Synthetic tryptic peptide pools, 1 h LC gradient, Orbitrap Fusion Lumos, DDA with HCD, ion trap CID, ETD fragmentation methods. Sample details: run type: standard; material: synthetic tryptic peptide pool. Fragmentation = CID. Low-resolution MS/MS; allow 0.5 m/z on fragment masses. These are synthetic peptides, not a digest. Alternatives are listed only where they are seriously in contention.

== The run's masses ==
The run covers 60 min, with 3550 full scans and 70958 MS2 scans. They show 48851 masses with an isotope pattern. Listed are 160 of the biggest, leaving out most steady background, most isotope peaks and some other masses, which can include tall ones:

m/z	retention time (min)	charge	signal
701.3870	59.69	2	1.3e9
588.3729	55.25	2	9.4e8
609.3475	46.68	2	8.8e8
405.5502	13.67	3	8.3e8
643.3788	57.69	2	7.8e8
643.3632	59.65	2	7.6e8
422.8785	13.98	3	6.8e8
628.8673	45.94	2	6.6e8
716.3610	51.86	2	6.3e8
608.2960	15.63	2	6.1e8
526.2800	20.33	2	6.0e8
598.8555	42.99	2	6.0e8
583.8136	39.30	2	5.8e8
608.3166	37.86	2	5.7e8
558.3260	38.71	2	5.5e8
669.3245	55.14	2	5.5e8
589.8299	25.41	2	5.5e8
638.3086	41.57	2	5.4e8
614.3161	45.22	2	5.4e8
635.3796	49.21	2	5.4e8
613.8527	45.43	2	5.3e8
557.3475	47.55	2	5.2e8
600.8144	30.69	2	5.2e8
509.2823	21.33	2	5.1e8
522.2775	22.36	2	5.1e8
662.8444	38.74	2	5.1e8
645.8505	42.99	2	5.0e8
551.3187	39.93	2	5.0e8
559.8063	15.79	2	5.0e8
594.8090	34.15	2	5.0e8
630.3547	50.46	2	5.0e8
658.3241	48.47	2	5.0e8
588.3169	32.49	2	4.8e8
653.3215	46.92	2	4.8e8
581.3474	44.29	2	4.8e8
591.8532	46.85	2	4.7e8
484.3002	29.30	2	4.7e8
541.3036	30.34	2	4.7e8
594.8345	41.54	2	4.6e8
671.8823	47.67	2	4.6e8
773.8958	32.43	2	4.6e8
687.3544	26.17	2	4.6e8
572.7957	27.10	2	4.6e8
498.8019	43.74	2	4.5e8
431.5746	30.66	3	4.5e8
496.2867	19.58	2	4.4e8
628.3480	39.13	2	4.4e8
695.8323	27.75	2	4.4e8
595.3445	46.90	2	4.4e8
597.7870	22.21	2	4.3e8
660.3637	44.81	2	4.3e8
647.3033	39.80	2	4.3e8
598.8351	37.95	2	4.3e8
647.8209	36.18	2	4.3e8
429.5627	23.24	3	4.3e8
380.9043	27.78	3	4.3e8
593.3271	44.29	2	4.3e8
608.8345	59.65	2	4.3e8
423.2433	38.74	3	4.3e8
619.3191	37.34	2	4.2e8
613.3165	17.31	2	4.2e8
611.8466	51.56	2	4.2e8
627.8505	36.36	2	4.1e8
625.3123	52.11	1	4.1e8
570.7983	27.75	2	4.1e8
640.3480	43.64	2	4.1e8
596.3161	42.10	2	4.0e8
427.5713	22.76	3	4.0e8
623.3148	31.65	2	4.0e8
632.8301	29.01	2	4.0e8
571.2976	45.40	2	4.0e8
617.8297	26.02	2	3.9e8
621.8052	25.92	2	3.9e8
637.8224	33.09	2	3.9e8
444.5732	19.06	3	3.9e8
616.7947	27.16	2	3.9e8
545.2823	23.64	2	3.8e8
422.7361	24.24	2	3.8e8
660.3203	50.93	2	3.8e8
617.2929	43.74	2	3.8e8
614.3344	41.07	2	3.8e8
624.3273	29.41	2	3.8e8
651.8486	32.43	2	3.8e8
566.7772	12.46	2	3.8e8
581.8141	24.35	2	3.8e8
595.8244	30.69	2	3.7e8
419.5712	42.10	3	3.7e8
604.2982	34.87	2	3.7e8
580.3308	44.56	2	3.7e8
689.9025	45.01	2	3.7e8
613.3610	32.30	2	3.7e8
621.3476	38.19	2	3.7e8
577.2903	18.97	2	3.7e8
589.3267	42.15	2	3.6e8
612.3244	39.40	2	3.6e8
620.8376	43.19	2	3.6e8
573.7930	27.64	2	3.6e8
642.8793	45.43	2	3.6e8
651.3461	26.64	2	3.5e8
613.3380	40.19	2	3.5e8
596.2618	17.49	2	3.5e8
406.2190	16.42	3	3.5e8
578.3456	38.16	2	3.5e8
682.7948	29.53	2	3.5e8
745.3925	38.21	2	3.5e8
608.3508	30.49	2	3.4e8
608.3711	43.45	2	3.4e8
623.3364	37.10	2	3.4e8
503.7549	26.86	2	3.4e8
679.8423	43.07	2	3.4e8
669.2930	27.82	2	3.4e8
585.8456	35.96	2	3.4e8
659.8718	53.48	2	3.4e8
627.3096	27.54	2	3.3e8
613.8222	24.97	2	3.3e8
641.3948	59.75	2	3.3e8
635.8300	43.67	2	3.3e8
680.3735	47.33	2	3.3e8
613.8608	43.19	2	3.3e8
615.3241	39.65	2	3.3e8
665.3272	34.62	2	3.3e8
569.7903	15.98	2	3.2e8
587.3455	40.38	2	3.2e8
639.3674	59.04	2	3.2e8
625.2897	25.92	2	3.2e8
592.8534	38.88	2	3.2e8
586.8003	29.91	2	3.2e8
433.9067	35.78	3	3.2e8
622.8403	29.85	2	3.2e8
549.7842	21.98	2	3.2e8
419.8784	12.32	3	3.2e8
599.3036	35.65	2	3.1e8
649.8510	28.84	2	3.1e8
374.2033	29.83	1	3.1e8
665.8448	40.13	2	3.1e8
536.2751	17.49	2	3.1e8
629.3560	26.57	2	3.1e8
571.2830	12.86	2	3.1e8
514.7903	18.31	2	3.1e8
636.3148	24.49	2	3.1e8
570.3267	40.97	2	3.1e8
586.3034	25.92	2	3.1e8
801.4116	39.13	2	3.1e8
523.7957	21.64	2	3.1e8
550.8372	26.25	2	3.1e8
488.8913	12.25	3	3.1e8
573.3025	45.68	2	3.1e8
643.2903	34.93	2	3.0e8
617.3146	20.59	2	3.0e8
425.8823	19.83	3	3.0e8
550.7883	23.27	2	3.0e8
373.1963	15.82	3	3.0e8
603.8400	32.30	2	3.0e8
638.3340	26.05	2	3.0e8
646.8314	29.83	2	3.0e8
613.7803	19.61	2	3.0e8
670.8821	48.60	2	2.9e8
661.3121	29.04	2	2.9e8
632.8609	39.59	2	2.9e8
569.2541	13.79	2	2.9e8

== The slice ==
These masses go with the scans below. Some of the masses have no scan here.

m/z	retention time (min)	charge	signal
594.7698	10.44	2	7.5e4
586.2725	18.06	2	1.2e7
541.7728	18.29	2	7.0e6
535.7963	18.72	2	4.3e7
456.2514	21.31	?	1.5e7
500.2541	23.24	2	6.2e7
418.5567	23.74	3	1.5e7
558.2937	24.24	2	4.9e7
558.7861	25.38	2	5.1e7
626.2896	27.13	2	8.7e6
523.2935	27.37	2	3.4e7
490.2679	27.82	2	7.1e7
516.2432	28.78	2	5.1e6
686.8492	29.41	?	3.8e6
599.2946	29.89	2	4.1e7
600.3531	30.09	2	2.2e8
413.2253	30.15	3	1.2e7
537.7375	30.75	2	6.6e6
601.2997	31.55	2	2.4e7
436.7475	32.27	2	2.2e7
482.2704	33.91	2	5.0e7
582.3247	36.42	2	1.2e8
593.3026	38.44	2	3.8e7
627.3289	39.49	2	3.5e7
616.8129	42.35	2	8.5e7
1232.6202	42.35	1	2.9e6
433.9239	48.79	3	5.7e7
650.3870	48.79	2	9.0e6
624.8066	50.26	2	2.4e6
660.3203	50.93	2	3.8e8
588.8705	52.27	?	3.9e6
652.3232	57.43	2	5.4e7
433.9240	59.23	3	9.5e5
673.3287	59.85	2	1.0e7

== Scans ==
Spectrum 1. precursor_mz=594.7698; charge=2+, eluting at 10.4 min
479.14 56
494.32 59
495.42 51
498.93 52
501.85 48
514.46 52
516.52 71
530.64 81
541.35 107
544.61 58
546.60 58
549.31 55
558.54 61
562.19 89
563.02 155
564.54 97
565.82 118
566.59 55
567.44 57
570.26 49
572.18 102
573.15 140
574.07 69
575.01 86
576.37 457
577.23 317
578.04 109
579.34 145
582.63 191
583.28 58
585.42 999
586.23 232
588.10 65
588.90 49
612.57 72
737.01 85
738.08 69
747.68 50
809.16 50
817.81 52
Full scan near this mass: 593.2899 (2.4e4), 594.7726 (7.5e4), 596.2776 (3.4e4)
Peak assignments: no ion series assigned
ID: unassigned

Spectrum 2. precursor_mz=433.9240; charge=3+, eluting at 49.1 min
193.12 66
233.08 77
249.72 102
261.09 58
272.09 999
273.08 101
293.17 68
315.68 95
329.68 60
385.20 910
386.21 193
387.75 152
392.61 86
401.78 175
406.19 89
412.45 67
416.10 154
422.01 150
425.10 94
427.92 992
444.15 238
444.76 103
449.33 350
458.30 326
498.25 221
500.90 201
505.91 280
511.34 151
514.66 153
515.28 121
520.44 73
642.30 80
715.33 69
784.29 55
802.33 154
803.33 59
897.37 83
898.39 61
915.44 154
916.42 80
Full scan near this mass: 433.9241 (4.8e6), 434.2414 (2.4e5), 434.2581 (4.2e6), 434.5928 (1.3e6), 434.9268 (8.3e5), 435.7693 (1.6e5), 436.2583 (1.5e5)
Peak assignments:
* 193.12 = y3^2
* 233.08 = a2
* 249.72 = y4^2
* 261.09 = b2
* 272.09 = y2
* 293.17 = y5^2
* 329.68 = b5^2
* 385.20 = y3
* 386.21 = y3 iso1
* 392.61 = b7-H2O^2
* 401.78 = b7^2
* 427.92 = prec-H2O^3
* 449.33 = b8-H2O^2
* 458.30 = b8^2
* 498.25 = y4
* 505.91 = b9-H2O^2
* 511.34 = b4 or y9-H2O^2
* 514.66 = b9^2
* 520.44 = y9^2
* 642.30 = y6
* 715.33 = b6
* 784.29 = b7-H2O
* 802.33 = b7
* 803.33 = b7 iso1
* 915.44 = b8
* 916.42 = b8 iso1
ID: FLHIFGSLLPR
Probability correct: 0.99

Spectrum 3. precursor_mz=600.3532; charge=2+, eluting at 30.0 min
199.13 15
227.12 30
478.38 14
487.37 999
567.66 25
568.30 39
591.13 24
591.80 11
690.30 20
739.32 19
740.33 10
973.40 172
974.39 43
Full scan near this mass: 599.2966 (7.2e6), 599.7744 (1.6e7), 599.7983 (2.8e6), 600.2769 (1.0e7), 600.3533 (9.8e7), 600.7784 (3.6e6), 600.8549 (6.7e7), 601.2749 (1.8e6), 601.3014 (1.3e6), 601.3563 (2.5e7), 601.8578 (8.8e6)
Peak assignments:
* 199.13 = a2
* 227.12 = b2
* 487.37 = y9^2
* 591.13 = prec-H2O^2
* 690.30 = y6
* 739.32 = b7
* 740.33 = b7 iso1
* 973.40 = y9
* 974.39 = y9 iso1
ID: ILPSVQTNISK
Probability correct: 0.90

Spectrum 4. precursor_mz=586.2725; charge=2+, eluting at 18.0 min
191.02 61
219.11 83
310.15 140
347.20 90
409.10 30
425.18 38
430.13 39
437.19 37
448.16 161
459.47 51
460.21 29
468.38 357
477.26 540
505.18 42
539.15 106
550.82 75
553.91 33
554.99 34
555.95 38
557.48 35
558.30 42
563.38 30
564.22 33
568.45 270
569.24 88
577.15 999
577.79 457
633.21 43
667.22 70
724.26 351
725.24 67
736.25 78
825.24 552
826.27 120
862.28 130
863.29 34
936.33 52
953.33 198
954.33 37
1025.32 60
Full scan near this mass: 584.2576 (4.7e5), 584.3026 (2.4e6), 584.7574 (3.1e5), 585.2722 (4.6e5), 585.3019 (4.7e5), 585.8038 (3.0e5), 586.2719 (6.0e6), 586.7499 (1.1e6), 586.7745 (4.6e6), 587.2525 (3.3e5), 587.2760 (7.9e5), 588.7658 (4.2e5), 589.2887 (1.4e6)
Peak assignments:
* 191.02 = a2
* 219.11 = b2
* 310.15 = y2
* 347.20 = b3
* 425.18 = y3
* 430.13 = b4-H2O
* 448.16 = b4
* 468.38 = y8-H2O^2
* 477.26 = y8^2
* 505.18 = b5
* 539.15 = y4
* 550.82 = y9^2
* 577.15 = prec-H2O^2
* 633.21 = b6
* 667.22 = y5
* 724.26 = y6
* 725.24 = y6 iso1
* 825.24 = y7
* 826.27 = y7 iso1
* 862.28 = b8
* 863.29 = b8 iso1
* 936.33 = y8-NH3
* 953.33 = y8
* 954.33 = y8 iso1
* 1025.32 = b9
ID: AFQTGQNDYK
Probability correct: 0.99

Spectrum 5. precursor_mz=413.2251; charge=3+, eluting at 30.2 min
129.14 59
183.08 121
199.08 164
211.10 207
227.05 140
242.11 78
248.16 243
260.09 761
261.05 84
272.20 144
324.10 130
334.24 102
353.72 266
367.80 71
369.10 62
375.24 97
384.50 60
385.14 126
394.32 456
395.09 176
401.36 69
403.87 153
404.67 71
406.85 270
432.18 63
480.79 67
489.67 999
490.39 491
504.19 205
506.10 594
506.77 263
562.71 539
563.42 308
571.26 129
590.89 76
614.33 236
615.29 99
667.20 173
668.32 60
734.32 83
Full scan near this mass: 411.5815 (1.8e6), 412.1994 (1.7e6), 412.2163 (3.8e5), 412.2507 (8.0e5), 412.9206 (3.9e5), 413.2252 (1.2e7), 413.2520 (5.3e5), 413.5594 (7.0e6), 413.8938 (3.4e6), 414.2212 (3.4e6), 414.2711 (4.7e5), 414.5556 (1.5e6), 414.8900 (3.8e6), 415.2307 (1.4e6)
Peak assignments:
* 129.14 = y1-H2O
* 199.08 = a2
* 227.05 = b2
* 242.11 = y2-H2O
* 260.09 = y2
* 334.24 = y5^2
* 367.80 = b6^2
* 375.24 = y3
* 432.18 = b7^2
* 480.79 = b8-H2O^2
* 489.67 = b8^2
* 504.19 = y4
* 506.10 = y8^2
* 562.71 = y9^2
* 571.26 = b5
* 667.20 = y5
* 668.32 = y5 iso1
* 734.32 = b6
ID: LLRGMYEDLK
Probability correct: 0.99

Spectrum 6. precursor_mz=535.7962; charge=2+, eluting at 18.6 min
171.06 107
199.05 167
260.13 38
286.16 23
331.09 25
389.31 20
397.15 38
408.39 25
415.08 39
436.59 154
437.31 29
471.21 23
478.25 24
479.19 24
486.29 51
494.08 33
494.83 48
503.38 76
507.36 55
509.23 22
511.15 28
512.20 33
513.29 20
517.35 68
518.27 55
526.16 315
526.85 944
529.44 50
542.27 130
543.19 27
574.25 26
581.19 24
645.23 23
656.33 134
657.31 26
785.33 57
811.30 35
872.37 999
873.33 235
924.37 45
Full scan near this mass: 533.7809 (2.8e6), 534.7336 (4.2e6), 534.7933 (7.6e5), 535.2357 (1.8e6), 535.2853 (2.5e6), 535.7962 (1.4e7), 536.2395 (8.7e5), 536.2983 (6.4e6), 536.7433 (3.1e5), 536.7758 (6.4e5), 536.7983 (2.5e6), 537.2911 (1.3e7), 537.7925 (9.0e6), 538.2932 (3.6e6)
Peak assignments:
* 171.06 = a2
* 199.05 = b2
* 260.13 = y2
* 286.16 = b3
* 397.15 = b4-H2O
* 415.08 = b4
* 436.59 = y8^2
* 486.29 = y9^2
* 511.15 = b5-H2O
* 512.20 = b5-NH3
* 526.85 = prec-H2O^2
* 542.27 = y5
* 543.19 = y5 iso1
* 656.33 = y6
* 657.31 = y6 iso1
* 785.33 = y7
* 811.30 = b8
* 872.37 = y8
* 873.33 = y8 iso1
* 924.37 = b9
ID: VVSENPGQIK
Probability correct: 0.99

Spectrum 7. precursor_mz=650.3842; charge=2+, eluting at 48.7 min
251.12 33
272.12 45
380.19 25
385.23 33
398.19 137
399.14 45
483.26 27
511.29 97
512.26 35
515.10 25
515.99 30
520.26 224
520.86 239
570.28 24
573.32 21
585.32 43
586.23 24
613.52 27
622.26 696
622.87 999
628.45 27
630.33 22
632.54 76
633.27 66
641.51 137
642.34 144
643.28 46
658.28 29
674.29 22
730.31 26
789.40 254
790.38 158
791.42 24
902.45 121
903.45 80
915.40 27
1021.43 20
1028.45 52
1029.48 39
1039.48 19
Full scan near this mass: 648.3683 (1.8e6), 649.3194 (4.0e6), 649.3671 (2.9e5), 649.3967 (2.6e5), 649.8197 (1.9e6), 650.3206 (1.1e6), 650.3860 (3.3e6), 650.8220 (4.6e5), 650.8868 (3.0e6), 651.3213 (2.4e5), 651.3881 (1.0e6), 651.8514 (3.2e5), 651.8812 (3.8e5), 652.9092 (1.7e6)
Same neutral mass as scan 2, at another charge and at about the same time. Recurring here: that scan's b8, y2, y3, y6 and y9^2.
Peak assignments:
* 272.12 = y2
* 380.19 = b3-H2O
* 385.23 = y3
* 398.19 = b3
* 399.14 = b3 iso1
* 483.26 = a4
* 511.29 = b4
* 512.26 = b4 iso1
* 520.26 = y9^2
* 585.32 = y5
* 630.33 = a5
* 641.51 = prec-H2O^2
* 642.34 = y6
* 643.28 = y6 iso1
* 658.28 = b5
* 789.40 = y7
* 790.38 = y7 iso1
* 902.45 = y8
* 903.45 = y8 iso1
* 915.40 = b8
* 1028.45 = b9
* 1029.48 = b9 iso1
* 1039.48 = y9
ID: FLHIFGSLLPR
Probability correct: 0.99

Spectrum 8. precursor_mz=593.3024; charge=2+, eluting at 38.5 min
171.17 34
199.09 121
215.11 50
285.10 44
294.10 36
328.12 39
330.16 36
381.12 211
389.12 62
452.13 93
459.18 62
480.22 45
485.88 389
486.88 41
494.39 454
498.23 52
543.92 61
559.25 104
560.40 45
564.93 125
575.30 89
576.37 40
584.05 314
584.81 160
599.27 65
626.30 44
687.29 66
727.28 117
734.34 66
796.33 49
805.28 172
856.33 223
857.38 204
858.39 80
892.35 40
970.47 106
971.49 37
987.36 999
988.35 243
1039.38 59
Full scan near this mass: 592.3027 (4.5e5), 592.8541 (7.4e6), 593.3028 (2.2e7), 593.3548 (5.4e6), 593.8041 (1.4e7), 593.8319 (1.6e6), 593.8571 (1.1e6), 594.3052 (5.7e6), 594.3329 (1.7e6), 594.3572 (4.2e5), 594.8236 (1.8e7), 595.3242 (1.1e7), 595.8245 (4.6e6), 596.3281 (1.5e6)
Peak assignments:
* 171.17 = a2
* 199.09 = b2
* 294.10 = y2
* 330.16 = b3
* 381.12 = y3
* 452.13 = y4
* 459.18 = b4
* 494.39 = y8^2
* 543.92 = y9^2
* 559.25 = a5
* 584.05 = prec-H2O^2
* 599.27 = y5
* 727.28 = y6
* 734.34 = b6
* 805.28 = b7
* 856.33 = y7
* 892.35 = b8
* 987.36 = y8
* 988.35 = y8 iso1
* 1039.38 = b9
ID: VVMEQFASFK
Probability correct: 0.99

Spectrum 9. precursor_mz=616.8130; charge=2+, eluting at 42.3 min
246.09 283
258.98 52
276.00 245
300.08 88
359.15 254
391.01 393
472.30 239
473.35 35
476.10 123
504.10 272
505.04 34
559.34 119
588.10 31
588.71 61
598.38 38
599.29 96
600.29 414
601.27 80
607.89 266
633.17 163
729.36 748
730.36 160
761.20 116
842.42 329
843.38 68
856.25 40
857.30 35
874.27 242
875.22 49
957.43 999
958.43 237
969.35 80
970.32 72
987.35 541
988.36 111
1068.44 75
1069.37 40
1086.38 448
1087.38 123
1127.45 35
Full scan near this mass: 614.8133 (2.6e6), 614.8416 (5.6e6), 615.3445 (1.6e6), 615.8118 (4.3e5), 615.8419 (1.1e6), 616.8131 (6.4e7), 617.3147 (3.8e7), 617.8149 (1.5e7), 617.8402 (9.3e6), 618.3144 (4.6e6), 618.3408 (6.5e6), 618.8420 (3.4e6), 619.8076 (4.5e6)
Peak assignments:
* 246.09 = y2
* 258.98 = b2-NH3
* 276.00 = b2
* 359.15 = y3
* 391.01 = b3
* 472.30 = y4
* 473.35 = y4 iso1
* 476.10 = a4
* 504.10 = b4
* 505.04 = b4 iso1
* 559.34 = y9^2
* 600.29 = y5
* 601.27 = y5 iso1
* 607.89 = prec-H2O^2
* 633.17 = b5
* 729.36 = y6
* 730.36 = y6 iso1
* 761.20 = b6
* 842.42 = y7
* 843.38 = y7 iso1
* 856.25 = b7-H2O
* 874.27 = b7
* 875.22 = b7 iso1
* 957.43 = y8
* 958.43 = y8 iso1
* 969.35 = b8-H2O
* 987.35 = b8
* 988.36 = b8 iso1
* 1068.44 = b9-H2O
* 1086.38 = b9
* 1087.38 = b9 iso1
ID: DC(cam)DLEQLIVK
Probability correct: 0.99

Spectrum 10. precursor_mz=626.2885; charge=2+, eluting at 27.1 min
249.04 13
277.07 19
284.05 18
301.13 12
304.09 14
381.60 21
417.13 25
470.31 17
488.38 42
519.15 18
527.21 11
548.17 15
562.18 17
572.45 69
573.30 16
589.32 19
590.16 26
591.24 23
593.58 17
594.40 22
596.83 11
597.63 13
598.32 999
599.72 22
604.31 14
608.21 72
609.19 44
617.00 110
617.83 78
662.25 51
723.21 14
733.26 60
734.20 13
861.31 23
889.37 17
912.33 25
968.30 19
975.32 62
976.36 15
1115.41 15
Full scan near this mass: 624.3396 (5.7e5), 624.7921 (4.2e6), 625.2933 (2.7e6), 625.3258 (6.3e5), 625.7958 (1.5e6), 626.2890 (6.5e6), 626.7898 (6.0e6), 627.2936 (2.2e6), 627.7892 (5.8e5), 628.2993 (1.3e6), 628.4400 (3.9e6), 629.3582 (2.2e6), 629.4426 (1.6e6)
Peak assignments:
* 304.09 = y2
* 417.13 = y3
* 488.38 = y8^2
* 548.17 = y4
* 590.16 = b5
* 617.00 = prec-H2O^2
* 662.25 = y5
* 733.26 = y6
* 734.20 = y6 iso1
* 861.31 = y7
* 975.32 = y8
* 976.36 = y8 iso1
ID: FENQANMLER
Probability correct: 0.90

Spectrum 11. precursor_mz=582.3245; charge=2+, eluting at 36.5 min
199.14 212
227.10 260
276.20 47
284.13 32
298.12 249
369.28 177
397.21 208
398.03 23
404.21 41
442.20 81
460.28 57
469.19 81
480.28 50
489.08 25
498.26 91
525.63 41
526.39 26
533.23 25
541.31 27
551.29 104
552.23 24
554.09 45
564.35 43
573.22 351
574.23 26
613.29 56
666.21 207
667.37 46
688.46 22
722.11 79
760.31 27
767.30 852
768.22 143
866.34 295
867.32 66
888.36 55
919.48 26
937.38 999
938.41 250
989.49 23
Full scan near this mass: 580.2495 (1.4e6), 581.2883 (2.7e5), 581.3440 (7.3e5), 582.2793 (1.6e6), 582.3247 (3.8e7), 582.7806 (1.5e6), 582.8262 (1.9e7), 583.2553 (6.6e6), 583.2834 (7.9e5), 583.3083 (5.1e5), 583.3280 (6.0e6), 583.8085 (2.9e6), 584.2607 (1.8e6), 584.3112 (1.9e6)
Peak assignments:
* 199.14 = a2
* 227.10 = b2
* 276.20 = y2
* 298.12 = b3
* 369.28 = a4
* 397.21 = b4
* 398.03 = b4 iso1
* 404.21 = y3
* 469.19 = y8^2
* 480.28 = b5-H2O
* 498.26 = b5
* 525.63 = y9^2
* 533.23 = y4-H2O
* 551.29 = y4
* 552.23 = y4 iso1
* 573.22 = prec-H2O^2
* 613.29 = b6
* 666.21 = y5
* 667.37 = y5 iso1
* 760.31 = b7
* 767.30 = y6
* 768.22 = y6 iso1
* 866.34 = y7
* 867.32 = y7 iso1
* 888.36 = b8
* 919.48 = y8-H2O
* 937.38 = y8
* 938.41 = y8 iso1
* 989.49 = b9
ID: LIAVTDFQTR
Probability correct: 0.99

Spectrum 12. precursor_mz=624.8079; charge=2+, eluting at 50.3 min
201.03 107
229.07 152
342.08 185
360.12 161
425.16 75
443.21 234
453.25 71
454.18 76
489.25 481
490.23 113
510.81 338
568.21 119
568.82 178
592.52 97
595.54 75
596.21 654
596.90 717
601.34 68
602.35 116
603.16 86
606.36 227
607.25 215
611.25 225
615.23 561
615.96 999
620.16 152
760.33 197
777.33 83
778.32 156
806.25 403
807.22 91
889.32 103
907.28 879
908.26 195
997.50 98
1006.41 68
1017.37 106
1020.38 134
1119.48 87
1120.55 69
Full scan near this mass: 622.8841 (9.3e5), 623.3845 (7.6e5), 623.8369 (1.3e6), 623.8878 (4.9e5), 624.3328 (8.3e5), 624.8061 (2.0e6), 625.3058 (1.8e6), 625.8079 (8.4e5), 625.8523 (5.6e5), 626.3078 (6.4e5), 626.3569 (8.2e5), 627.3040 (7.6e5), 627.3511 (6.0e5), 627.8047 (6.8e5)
Peak assignments:
* 201.03 = a2
* 229.07 = b2
* 342.08 = b3
* 360.12 = y3
* 425.16 = b4-H2O
* 443.21 = b4
* 454.18 = y7^2
* 489.25 = y4
* 490.23 = y4 iso1
* 510.81 = y8^2
* 601.34 = a5
* 611.25 = b5-H2O
* 615.96 = prec-H2O^2
* 620.16 = y5
* 760.33 = b6
* 806.25 = y6
* 807.22 = y6 iso1
* 889.32 = b7
* 907.28 = y7
* 908.26 = y7 iso1
* 1017.37 = b8
* 1020.38 = y8
ID: DLITWMEQGR
Probability correct: 0.99

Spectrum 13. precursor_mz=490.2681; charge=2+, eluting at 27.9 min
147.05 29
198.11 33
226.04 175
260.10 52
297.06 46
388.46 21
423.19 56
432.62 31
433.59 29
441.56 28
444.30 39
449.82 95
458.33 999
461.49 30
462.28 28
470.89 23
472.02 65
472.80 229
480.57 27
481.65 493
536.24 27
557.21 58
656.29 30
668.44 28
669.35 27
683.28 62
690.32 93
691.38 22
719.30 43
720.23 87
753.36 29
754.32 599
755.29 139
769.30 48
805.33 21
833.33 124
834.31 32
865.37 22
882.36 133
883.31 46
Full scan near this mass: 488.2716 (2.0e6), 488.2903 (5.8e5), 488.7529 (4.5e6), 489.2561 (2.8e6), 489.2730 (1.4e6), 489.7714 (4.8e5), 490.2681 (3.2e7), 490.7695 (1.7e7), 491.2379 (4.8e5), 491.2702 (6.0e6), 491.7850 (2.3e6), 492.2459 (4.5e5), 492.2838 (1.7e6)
Peak assignments:
* 147.05 = y1
* 198.11 = a2
* 226.04 = b2
* 260.10 = y2
* 297.06 = b3
* 423.19 = y3
* 481.65 = prec-H2O^2
* 536.24 = y4
* 557.21 = b5
* 683.28 = y5
* 720.23 = b6
* 754.32 = y6
* 755.29 = y6 iso1
* 805.33 = a7
* 833.33 = b7
* 834.31 = b7 iso1
* 865.37 = y7-NH3
* 882.36 = y7
* 883.31 = y7 iso1
ID: PQAM(ox)LYLK
Probability correct: 0.99

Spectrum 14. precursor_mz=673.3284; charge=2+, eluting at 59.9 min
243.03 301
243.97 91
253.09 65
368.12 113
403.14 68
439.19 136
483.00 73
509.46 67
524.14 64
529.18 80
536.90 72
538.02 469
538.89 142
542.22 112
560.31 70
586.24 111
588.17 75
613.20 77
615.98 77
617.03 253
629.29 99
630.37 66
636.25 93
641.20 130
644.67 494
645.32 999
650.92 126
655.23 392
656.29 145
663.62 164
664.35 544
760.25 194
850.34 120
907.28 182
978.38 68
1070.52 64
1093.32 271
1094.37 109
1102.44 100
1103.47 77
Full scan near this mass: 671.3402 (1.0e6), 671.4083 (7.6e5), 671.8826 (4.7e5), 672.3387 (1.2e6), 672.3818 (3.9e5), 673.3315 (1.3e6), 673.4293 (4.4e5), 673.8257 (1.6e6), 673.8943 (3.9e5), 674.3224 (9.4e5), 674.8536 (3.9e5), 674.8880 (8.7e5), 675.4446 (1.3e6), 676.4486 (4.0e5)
Peak assignments:
* 253.09 = b2
* 368.12 = b3
* 439.19 = b4
* 586.24 = b5
* 613.20 = y5
* 664.35 = prec-H2O^2
* 760.25 = y6
* 907.28 = y7
* 978.38 = y8
* 1093.32 = y9
* 1094.37 = y9 iso1
ID: (+26)-ILDAFFDFM(ox)GK
Probability correct: 0.75

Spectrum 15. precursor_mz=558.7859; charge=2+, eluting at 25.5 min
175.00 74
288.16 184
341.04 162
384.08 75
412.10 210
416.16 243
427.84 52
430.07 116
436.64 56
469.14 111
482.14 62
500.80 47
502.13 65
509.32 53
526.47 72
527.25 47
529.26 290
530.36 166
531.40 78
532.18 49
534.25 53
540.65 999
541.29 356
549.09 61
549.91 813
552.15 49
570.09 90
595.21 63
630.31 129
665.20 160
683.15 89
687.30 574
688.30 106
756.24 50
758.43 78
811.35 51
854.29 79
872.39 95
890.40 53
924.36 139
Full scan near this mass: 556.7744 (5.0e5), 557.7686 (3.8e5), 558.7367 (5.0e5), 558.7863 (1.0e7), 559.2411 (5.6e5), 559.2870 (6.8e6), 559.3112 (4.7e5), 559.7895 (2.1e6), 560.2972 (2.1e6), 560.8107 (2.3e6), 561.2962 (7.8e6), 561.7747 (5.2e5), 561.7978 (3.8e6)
Peak assignments:
* 175.00 = y1
* 288.16 = y2
* 341.04 = b4-H2O
* 412.10 = b5-H2O
* 416.16 = y3
* 430.07 = b5
* 436.64 = y9^2
* 469.14 = b6-H2O
* 529.26 = y4
* 549.91 = prec-H2O^2
* 570.09 = b7-H2O
* 630.31 = y5
* 683.15 = b8-H2O
* 687.30 = y6
* 688.30 = y6 iso1
* 758.43 = y7
* 811.35 = b9-H2O
* 872.39 = y9
* 924.36 = b10-H2O
ID: EN(deam)GGAGTLQIR
Probability correct: 0.98

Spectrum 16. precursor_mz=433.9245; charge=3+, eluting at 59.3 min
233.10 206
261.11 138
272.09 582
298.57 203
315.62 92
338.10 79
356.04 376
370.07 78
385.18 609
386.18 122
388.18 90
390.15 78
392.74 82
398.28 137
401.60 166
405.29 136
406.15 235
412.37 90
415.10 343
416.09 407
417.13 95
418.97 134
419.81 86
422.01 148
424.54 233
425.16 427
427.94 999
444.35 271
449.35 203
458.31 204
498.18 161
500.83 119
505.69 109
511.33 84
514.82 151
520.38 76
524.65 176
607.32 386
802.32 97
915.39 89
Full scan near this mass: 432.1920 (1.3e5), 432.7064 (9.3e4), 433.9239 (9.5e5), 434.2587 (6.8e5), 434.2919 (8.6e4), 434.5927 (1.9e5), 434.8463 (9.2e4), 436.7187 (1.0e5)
Same precursor as scan 2, but 10 min later. Shared peaks include that scan's b7^2, b8, b8^2, b9^2, y2, y3, y4 and y9^2.
Peak assignments:
* 233.10 = a2
* 261.11 = b2
* 272.09 = y2
* 370.07 = a3
* 385.18 = y3
* 386.18 = y3 iso1
* 392.74 = b7-H2O^2
* 398.28 = b3
* 401.60 = b7^2
* 427.94 = prec-H2O^3
* 449.35 = b8-H2O^2
* 458.31 = b8^2
* 498.18 = y4
* 505.69 = b9-H2O^2
* 511.33 = b4 or y9-H2O^2
* 514.82 = b9^2
* 520.38 = y9^2
* 802.32 = b7
* 915.39 = b8
ID: FLHIFGSLLPR
Probability correct: 0.99

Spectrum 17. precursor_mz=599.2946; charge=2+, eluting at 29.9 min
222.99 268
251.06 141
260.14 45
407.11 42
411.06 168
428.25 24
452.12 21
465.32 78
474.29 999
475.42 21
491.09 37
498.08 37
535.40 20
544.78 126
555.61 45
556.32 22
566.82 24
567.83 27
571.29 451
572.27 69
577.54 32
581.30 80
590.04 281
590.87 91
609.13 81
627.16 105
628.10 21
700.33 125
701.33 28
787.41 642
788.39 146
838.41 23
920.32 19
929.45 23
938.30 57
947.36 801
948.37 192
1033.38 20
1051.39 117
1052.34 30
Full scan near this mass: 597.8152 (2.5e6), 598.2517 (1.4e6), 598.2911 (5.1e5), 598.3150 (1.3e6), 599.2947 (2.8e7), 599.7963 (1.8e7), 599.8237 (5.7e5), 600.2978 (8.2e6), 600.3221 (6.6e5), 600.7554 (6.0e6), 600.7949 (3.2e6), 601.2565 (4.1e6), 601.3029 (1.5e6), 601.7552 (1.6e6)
Peak assignments:
* 222.99 = a2
* 251.06 = b2
* 260.14 = y2
* 411.06 = b3
* 474.29 = y4
* 475.42 = y4 iso1
* 498.08 = b4
* 555.61 = y9^2
* 571.29 = y5
* 572.27 = y5 iso1
* 590.04 = prec-H2O^2
* 609.13 = b5-H2O
* 627.16 = b5
* 628.10 = b5 iso1
* 700.33 = y6
* 701.33 = y6 iso1
* 787.41 = y7
* 788.39 = y7 iso1
* 920.32 = b8-H2O
* 929.45 = y8-H2O
* 938.30 = b8
* 947.36 = y8
* 948.37 = y8 iso1
* 1033.38 = b9-H2O
* 1051.39 = b9
* 1052.34 = b9 iso1
ID: SYC(cam)SEPTLLK
Probability correct: 0.99

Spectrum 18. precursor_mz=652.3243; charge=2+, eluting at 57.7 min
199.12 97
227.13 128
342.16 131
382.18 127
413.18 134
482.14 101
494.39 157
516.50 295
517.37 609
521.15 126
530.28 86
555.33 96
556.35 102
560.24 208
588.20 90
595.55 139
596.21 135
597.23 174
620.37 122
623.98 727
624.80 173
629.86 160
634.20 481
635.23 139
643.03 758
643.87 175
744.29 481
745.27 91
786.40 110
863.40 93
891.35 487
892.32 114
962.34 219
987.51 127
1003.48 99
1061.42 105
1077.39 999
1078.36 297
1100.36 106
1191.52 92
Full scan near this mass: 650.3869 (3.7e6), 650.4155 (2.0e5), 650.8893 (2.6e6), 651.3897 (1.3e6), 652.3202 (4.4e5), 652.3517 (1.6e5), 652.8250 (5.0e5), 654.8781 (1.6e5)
Peak assignments:
* 199.12 = a2
* 227.13 = b2
* 342.16 = b3
* 413.18 = b4
* 482.14 = y4
* 560.24 = b5
* 596.21 = y10^2
* 597.23 = y5
* 643.03 = prec-H2O^2
* 744.29 = y6
* 745.27 = y6 iso1
* 891.35 = y7
* 892.32 = y7 iso1
* 962.34 = y8
* 1077.39 = y9
* 1078.36 = y9 iso1
* 1100.36 = b9
ID: ILDAFFDFMGK
Probability correct: 0.99

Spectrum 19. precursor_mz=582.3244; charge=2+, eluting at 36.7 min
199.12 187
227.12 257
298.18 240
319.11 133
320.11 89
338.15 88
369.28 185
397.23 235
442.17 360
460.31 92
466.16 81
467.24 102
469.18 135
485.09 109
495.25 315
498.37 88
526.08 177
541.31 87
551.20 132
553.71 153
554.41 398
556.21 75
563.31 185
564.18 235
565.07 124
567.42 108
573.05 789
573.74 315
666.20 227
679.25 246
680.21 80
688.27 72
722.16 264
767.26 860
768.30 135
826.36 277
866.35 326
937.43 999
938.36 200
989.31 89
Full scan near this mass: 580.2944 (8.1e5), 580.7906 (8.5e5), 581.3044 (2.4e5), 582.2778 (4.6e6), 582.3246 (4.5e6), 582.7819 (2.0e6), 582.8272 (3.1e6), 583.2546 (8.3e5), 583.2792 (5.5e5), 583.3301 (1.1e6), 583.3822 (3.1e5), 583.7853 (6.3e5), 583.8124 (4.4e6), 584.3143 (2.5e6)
The same precursor as scan 11 and at about the same time. The peaks in common include scan 11's b4, b5, y4, y5, y6, y7, y8 and y8^2.
Peak assignments:
* 199.12 = a2
* 227.12 = b2
* 298.18 = b3
* 369.28 = a4
* 397.23 = b4
* 460.31 = y8-H2O^2
* 469.18 = y8^2
* 498.37 = b5
* 551.20 = y4
* 573.05 = prec-H2O^2
* 666.20 = y5
* 767.26 = y6
* 768.30 = y6 iso1
* 866.35 = y7
* 937.43 = y8
* 938.36 = y8 iso1
ID: LIAVTDFQTR
Probability correct: 0.99

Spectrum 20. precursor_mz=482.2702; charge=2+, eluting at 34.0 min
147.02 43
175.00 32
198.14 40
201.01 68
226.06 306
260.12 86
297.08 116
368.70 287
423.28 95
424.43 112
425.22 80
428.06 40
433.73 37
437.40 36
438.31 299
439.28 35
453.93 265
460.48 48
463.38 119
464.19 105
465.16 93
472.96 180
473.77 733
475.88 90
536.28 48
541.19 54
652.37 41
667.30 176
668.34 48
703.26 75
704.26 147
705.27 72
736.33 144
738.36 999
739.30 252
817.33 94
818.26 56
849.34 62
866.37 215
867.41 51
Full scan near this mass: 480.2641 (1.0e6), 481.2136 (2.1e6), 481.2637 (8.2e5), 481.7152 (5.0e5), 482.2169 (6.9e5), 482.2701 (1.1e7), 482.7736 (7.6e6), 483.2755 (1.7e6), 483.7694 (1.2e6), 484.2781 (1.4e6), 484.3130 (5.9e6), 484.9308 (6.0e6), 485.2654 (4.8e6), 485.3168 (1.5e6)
Relative to scan 13, this peptide measures about 16.00 Da lighter. Recurring here: scan 13's b2, b3, y1, y2, y3 and y4. Moved by the same mass: scan 13's b5 to 541.19, b6 to 704.26, b7 to 817.33, y5 to 667.30, y6 to 738.36.
Peak assignments:
* 147.02 = y1
* 198.14 = a2
* 226.06 = b2
* 260.12 = y2
* 297.08 = b3
* 423.28 = y3
* 428.06 = b4
* 433.73 = y7^2
* 536.28 = y4
* 541.19 = b5
* 667.30 = y5
* 668.34 = y5 iso1
* 704.26 = b6
* 705.27 = b6 iso1
* 738.36 = y6
* 739.30 = y6 iso1
* 817.33 = b7
* 818.26 = b7 iso1
* 849.34 = y7-NH3
* 866.37 = y7
* 867.41 = y7 iso1
ID: PQAMLYLK
Probability correct: 0.99

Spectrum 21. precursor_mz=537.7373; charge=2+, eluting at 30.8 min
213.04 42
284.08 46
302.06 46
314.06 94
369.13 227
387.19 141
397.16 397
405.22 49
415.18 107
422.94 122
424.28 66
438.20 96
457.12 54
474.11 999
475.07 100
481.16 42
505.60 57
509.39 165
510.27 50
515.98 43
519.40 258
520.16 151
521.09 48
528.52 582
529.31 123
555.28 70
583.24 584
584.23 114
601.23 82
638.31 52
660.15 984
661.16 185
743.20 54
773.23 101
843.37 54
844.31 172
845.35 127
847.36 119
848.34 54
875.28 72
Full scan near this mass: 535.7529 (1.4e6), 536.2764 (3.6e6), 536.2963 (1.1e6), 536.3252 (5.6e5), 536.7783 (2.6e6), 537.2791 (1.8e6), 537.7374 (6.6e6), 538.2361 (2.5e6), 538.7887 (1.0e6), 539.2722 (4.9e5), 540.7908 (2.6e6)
Peak assignments:
* 284.08 = b3-H2O
* 302.06 = b3
* 314.06 = y3
* 387.19 = y6^2 or a4
* 397.16 = b4-H2O
* 415.18 = b4
* 422.94 = y7^2
* 474.11 = y4
* 475.07 = y4 iso1
* 528.52 = prec-H2O^2
* 583.24 = b5-H2O
* 584.23 = b5-H2O iso1
* 601.23 = b5
* 660.15 = y5
* 661.16 = y5 iso1
* 743.20 = b6-H2O
* 773.23 = y6
* 844.31 = y7 or b7-H2O
ID: ETALWC(cam)TGH
Probability correct: 0.99

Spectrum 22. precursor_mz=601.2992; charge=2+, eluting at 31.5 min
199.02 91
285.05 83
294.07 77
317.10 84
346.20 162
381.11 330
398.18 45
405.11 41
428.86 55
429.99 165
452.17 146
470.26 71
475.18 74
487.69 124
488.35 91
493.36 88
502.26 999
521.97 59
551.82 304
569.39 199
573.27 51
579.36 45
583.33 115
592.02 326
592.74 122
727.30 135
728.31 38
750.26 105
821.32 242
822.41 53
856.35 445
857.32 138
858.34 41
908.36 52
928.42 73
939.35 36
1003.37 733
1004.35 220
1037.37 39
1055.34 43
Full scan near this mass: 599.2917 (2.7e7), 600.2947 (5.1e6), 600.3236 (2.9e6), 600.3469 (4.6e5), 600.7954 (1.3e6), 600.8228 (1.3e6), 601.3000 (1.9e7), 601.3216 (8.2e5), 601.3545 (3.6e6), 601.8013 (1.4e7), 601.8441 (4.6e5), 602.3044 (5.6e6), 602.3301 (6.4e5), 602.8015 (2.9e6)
Relative to scan 8, this peptide measures about 15.99 Da heavier. The peaks in common include scan 8's b2, y2, y3, y4, y6 and y7. Moved by the same mass: scan 8's b3 to 346.20, b4 to 475.18, b6 to 750.26, b7 to 821.32, b8 to 908.36.
Peak assignments:
* 199.02 = b2
* 294.07 = y2
* 346.20 = b3
* 381.11 = y3
* 428.86 = y7^2
* 452.17 = y4
* 475.18 = b4
* 493.36 = y8-H2O^2
* 502.26 = y8^2
* 551.82 = y9^2
* 592.02 = prec-H2O^2
* 727.30 = y6
* 728.31 = y6 iso1
* 750.26 = b6
* 821.32 = b7
* 822.41 = b7 iso1
* 856.35 = y7
* 857.32 = y7 iso1
* 908.36 = b8
* 1003.37 = y8
* 1004.35 = y8 iso1
* 1037.37 = b9-H2O
* 1055.34 = b9
ID: VVM(ox)EQFASFK
Probability correct: 0.99

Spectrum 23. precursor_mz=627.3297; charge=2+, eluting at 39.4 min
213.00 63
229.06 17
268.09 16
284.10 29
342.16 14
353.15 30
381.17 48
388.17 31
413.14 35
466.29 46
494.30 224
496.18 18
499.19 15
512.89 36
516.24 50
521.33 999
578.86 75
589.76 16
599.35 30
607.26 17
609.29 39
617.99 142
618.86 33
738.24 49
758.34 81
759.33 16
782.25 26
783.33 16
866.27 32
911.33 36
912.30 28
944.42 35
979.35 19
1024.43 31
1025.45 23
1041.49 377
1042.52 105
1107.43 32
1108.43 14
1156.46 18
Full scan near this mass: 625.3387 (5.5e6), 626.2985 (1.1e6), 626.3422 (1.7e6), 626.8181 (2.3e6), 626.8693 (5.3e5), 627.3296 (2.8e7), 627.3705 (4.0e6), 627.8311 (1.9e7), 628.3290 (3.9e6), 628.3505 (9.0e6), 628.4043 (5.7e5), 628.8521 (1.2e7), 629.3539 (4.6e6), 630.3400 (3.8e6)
Peak assignments:
* 213.00 = b2
* 388.17 = y3
* 496.18 = b4
* 516.24 = y4
* 521.33 = y8^2
* 578.86 = y9^2
* 617.99 = prec-H2O^2
* 738.24 = b6
* 758.34 = y6
* 759.33 = y6 iso1
* 866.27 = b7
* 944.42 = y7
* 1024.43 = y8-NH3
* 1025.45 = y8-NH3 iso1
* 1041.49 = y8
* 1042.52 = y8 iso1
* 1107.43 = b9
* 1108.43 = b9 iso1
ID: PDPWELQLQK
Probability correct: 0.99

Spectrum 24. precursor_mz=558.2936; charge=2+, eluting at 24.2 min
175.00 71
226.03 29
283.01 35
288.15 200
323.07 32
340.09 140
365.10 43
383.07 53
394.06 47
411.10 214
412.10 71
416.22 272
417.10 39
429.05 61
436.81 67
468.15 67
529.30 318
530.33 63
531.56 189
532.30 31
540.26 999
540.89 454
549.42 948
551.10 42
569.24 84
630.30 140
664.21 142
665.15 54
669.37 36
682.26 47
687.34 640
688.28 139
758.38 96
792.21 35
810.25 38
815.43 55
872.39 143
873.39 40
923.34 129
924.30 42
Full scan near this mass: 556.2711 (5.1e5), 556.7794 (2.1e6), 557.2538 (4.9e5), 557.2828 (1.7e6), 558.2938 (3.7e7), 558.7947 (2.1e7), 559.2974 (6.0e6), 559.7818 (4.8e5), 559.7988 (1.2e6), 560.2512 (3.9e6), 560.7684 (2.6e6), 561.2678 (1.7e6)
Compared with scan 15, the neutral mass is about 0.98 Da lighter. Shared peaks include scan 15's y2, y3, y4, y5, y6, y7, y9 and y9^2.
Peak assignments:
* 175.00 = y1
* 226.03 = b2-H2O
* 283.01 = b3-H2O
* 288.15 = y2
* 340.09 = b4-H2O
* 411.10 = b5-H2O
* 416.22 = y3
* 417.10 = y3 iso1
* 429.05 = b5
* 436.81 = y9^2
* 468.15 = b6-H2O
* 529.30 = y4
* 530.33 = y4 iso1
* 549.42 = prec-H2O^2
* 569.24 = b7-H2O
* 630.30 = y5
* 669.37 = y6-H2O
* 682.26 = b8-H2O
* 687.34 = y6
* 688.28 = y6 iso1
* 758.38 = y7
* 810.25 = b9-H2O
* 815.43 = y8
* 872.39 = y9
* 873.39 = y9 iso1
* 923.34 = b10-H2O
ID: ENGGAGTLQIR
Probability correct: 0.99

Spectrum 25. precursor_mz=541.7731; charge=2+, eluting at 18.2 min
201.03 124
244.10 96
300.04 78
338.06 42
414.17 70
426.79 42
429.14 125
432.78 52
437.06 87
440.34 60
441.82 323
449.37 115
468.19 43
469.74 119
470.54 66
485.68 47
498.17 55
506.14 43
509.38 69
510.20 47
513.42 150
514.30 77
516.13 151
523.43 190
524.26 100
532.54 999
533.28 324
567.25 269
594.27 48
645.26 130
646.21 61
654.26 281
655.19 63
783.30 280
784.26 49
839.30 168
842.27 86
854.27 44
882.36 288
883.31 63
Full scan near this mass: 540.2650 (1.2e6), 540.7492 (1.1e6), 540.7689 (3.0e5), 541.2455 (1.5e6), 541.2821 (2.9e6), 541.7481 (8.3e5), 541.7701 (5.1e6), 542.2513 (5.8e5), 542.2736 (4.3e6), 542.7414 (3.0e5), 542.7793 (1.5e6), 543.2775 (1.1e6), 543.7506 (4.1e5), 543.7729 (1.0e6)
Peak assignments:
* 201.03 = b2
* 244.10 = y2
* 300.04 = b3
* 429.14 = b4
* 441.82 = y8^2
* 498.17 = b5-H2O
* 506.14 = y9^2
* 516.13 = b5
* 532.54 = prec-H2O^2
* 567.25 = y5
* 654.26 = y6
* 655.19 = y6 iso1
* 783.30 = y7
* 784.26 = y7 iso1
* 839.30 = b8
* 882.36 = y8
* 883.31 = y8 iso1
ID: AEVESPPEPK
Probability correct: 0.99

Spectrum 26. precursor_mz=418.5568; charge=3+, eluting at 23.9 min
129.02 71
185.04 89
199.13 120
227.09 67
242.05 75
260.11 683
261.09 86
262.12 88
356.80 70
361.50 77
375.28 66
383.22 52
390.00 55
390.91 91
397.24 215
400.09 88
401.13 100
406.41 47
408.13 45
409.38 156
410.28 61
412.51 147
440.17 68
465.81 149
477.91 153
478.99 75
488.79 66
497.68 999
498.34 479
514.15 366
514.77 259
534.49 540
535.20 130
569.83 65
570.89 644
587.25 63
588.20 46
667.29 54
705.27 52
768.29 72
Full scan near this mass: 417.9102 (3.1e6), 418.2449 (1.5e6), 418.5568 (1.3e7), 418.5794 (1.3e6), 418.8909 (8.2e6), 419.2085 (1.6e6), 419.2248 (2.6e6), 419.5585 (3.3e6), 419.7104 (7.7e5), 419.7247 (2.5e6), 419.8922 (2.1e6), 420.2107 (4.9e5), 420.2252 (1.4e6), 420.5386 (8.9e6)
Against scan 5, the neutral mass is about 16.00 Da heavier. Recurring here: that scan's b2, y2, y3 and y5. Shifted by that mass, divided by the ion's charge: scan 5's b5 to 587.25, b8^2 to 497.68, y8^2 to 514.15, y9^2 to 570.89.
Peak assignments:
* 129.02 = y1-H2O
* 199.13 = a2
* 227.09 = b2
* 260.11 = y2
* 375.28 = y3
* 383.22 = b3
* 412.51 = prec-H2O^3
* 488.79 = b8-H2O^2
* 497.68 = b8^2
* 514.15 = y8^2
* 570.89 = y9^2
* 587.25 = b5
* 667.29 = y5
ID: LLRGM(ox)YEDLK
Probability correct: 0.99

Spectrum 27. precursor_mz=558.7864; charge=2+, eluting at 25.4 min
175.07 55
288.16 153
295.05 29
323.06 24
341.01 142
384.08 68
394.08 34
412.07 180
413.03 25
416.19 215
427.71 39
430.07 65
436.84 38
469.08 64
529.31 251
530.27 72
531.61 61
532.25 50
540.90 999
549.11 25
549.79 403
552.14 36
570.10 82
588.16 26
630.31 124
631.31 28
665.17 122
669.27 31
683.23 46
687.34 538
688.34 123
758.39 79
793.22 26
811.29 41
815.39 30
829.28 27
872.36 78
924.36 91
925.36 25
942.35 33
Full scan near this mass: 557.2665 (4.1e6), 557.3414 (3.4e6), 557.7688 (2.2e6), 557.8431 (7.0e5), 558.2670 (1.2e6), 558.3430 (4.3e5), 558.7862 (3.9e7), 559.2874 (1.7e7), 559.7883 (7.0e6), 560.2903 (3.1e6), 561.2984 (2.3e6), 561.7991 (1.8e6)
The same precursor as scan 15 and at about the same time. The peaks in common include that scan's y2, y3, y4, y5, y6, y7, y9 and y9^2.
Peak assignments:
* 175.07 = y1
* 288.16 = y2
* 341.01 = b4-H2O
* 412.07 = b5-H2O
* 416.19 = y3
* 430.07 = b5
* 436.84 = y9^2
* 469.08 = b6-H2O
* 529.31 = y4
* 530.27 = y4 iso1
* 549.79 = prec-H2O^2
* 570.10 = b7-H2O
* 588.16 = b7
* 630.31 = y5
* 631.31 = y5 iso1
* 669.27 = y6-H2O
* 683.23 = b8-H2O
* 687.34 = y6
* 688.34 = y6 iso1
* 758.39 = y7
* 811.29 = b9-H2O
* 815.39 = y8
* 829.28 = b9
* 872.36 = y9
* 924.36 = b10-H2O
* 942.35 = b10
ID: EN(deam)GGAGTLQIR
Probability correct: 0.98

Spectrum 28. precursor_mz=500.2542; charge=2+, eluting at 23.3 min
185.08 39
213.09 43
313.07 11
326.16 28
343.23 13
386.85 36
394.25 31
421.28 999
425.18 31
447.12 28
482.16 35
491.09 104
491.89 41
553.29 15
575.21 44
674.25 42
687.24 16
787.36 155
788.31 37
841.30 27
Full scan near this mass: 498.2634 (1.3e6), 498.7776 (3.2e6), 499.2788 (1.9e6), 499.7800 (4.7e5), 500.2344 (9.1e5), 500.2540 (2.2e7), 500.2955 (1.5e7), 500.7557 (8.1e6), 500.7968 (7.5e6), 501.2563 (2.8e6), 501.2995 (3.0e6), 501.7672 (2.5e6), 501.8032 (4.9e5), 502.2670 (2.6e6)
Peak assignments:
* 313.07 = b4
* 421.28 = y8^2
* 491.09 = prec-H2O^2
* 687.24 = y6
* 841.30 = y8
ID: ASPGPAWASR
Probability correct: 0.35

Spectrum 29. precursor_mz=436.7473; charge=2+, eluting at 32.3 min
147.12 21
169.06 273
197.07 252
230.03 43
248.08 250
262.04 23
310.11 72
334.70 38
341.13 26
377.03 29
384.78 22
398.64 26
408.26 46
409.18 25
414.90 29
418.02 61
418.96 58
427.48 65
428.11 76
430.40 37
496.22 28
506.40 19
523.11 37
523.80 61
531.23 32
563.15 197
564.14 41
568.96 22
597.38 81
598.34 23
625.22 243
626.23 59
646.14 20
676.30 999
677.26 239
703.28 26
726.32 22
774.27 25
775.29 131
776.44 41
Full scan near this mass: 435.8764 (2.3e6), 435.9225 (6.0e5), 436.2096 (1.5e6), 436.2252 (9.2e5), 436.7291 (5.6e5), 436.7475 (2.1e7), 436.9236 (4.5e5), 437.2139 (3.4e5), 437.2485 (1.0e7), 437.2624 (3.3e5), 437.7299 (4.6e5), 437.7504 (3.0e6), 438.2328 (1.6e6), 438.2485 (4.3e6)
Peak assignments:
* 147.12 = y1
* 169.06 = a2
* 197.07 = b2
* 230.03 = y2-H2O
* 248.08 = y2
* 310.11 = b3
* 377.03 = y3
* 496.22 = b4
* 563.15 = y4
* 564.14 = y4 iso1
* 625.22 = b5
* 626.23 = b5 iso1
* 676.30 = y5
* 677.26 = y5 iso1
* 726.32 = b6
* 775.29 = y6
* 776.44 = y6 iso1
ID: PVLWETK
Probability correct: 0.99

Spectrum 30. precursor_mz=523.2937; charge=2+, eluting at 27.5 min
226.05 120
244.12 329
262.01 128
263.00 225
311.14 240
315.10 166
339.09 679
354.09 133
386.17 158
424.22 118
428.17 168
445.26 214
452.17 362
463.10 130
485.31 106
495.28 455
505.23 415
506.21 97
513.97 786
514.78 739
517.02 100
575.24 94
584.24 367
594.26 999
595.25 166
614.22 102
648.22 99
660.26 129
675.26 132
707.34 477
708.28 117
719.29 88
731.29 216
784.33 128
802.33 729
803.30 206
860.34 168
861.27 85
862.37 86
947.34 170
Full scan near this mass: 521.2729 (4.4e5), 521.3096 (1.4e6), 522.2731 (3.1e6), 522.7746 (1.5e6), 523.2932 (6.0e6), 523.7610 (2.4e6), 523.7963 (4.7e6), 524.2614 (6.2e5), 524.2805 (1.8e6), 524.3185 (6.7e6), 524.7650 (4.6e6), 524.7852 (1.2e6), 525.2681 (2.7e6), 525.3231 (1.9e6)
Peak assignments:
* 226.05 = y2-H2O
* 244.12 = y2
* 315.10 = b3
* 339.09 = y3-H2O
* 386.17 = b4
* 513.97 = prec-H2O^2
* 660.26 = y5
* 731.29 = y6
* 784.33 = b7-H2O
* 802.33 = b7
* 803.30 = b7 iso1
* 860.34 = y7
* 861.27 = y7 iso1
ID: QGEARFLPK
Probability correct: 0.60

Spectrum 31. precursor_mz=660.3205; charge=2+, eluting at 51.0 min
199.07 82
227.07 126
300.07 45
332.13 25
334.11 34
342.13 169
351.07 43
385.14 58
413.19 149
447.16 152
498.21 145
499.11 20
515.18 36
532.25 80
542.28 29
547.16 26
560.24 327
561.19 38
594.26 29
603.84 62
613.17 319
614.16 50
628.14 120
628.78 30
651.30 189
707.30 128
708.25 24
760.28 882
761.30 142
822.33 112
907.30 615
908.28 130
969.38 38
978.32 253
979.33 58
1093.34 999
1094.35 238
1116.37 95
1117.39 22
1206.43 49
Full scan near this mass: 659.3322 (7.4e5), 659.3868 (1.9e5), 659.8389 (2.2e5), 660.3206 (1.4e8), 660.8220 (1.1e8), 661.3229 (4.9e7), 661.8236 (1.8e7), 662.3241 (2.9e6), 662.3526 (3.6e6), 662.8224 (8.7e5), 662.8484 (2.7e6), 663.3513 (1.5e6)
Compared with scan 18, this peptide measures about 15.99 Da heavier. Recurring here: that scan's b2, b3, b4 and b5. Shifted by that mass: scan 18's b9 to 1116.37, y4 to 498.21, y5 to 613.17, y6 to 760.28, y7 to 907.30.
Peak assignments:
* 199.07 = a2
* 227.07 = b2
* 334.11 = y3-NH3
* 342.13 = b3
* 351.07 = y3
* 385.14 = a4
* 413.19 = b4
* 498.21 = y4
* 499.11 = y4 iso1
* 532.25 = a5
* 542.28 = b5-H2O
* 547.16 = y9^2
* 560.24 = b5
* 561.19 = b5 iso1
* 603.84 = y10^2
* 613.17 = y5
* 614.16 = y5 iso1
* 651.30 = prec-H2O^2
* 707.30 = b6
* 708.25 = b6 iso1
* 760.28 = y6
* 761.30 = y6 iso1
* 822.33 = b7
* 907.30 = y7
* 908.28 = y7 iso1
* 969.38 = b8
* 978.32 = y8
* 979.33 = y8 iso1
* 1093.34 = y9
* 1094.35 = y9 iso1
* 1116.37 = b9
* 1117.39 = b9 iso1
* 1206.43 = y10
ID: ILDAFFDFM(ox)GK
Probability correct: 0.99

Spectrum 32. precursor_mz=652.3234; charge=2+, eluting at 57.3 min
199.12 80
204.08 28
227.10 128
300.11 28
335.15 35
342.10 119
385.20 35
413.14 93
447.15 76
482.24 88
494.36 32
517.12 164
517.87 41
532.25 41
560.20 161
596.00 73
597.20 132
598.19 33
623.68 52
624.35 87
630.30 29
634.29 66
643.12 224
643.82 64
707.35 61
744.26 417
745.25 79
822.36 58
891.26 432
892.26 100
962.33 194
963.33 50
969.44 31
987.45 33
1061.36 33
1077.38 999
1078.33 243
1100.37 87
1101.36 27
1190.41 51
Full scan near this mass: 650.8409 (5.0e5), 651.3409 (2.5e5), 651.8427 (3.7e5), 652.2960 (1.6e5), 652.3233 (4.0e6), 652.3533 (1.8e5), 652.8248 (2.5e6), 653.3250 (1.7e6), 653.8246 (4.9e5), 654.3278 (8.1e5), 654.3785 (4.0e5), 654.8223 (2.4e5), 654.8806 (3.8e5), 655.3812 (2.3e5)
Same precursor as scan 18 and at about the same time. Recurring here: that scan's b5, b9, y4, y5, y6, y7, y8 and y9.
Peak assignments:
* 199.12 = a2
* 204.08 = y2
* 227.10 = b2
* 335.15 = y3
* 342.10 = b3
* 385.20 = a4
* 413.14 = b4
* 482.24 = y4
* 532.25 = a5
* 560.20 = b5
* 597.20 = y5
* 598.19 = y5 iso1
* 643.12 = prec-H2O^2
* 707.35 = b6
* 744.26 = y6
* 745.25 = y6 iso1
* 822.36 = b7
* 891.26 = y7
* 892.26 = y7 iso1
* 962.33 = y8
* 963.33 = y8 iso1
* 969.44 = b8
* 1077.38 = y9
* 1078.33 = y9 iso1
* 1100.37 = b9
* 1101.36 = b9 iso1
* 1190.41 = y10
ID: ILDAFFDFMGK
Probability correct: 0.99

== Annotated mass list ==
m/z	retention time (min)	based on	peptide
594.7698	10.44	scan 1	unknown
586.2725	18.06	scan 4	AFQTGQNDYK
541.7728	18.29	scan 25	AEVESPPEPK
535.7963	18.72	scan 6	VVSENPGQIK
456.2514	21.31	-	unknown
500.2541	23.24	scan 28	ASPGPAWASR (only a guess)
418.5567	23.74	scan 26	LLRGM(ox)YEDLK
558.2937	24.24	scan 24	ENGGAGTLQIR
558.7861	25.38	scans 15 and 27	EN(deam)GGAGTLQIR
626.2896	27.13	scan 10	FENQANMLER
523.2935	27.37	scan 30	QGEARFLPK (uncertain)
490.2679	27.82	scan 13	PQAM(ox)LYLK
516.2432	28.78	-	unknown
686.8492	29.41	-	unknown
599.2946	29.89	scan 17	SYC(cam)SEPTLLK
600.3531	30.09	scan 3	ILPSVQTNISK
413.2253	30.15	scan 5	LLRGMYEDLK
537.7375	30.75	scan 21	ETALWC(cam)TGH
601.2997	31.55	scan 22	VVM(ox)EQFASFK
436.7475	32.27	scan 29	PVLWETK
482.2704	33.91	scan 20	PQAMLYLK
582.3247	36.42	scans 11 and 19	LIAVTDFQTR
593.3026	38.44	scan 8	VVMEQFASFK
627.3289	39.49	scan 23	PDPWELQLQK
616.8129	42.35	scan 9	DC(cam)DLEQLIVK
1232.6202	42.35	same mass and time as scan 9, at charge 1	DC(cam)DLEQLIVK
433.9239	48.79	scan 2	FLHIFGSLLPR
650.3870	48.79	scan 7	FLHIFGSLLPR
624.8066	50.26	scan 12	DLITWMEQGR
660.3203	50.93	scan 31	ILDAFFDFM(ox)GK
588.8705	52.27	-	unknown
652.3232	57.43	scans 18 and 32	ILDAFFDFMGK
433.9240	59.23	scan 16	FLHIFGSLLPR
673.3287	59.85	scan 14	(+26)-ILDAFFDFM(ox)GK (uncertain)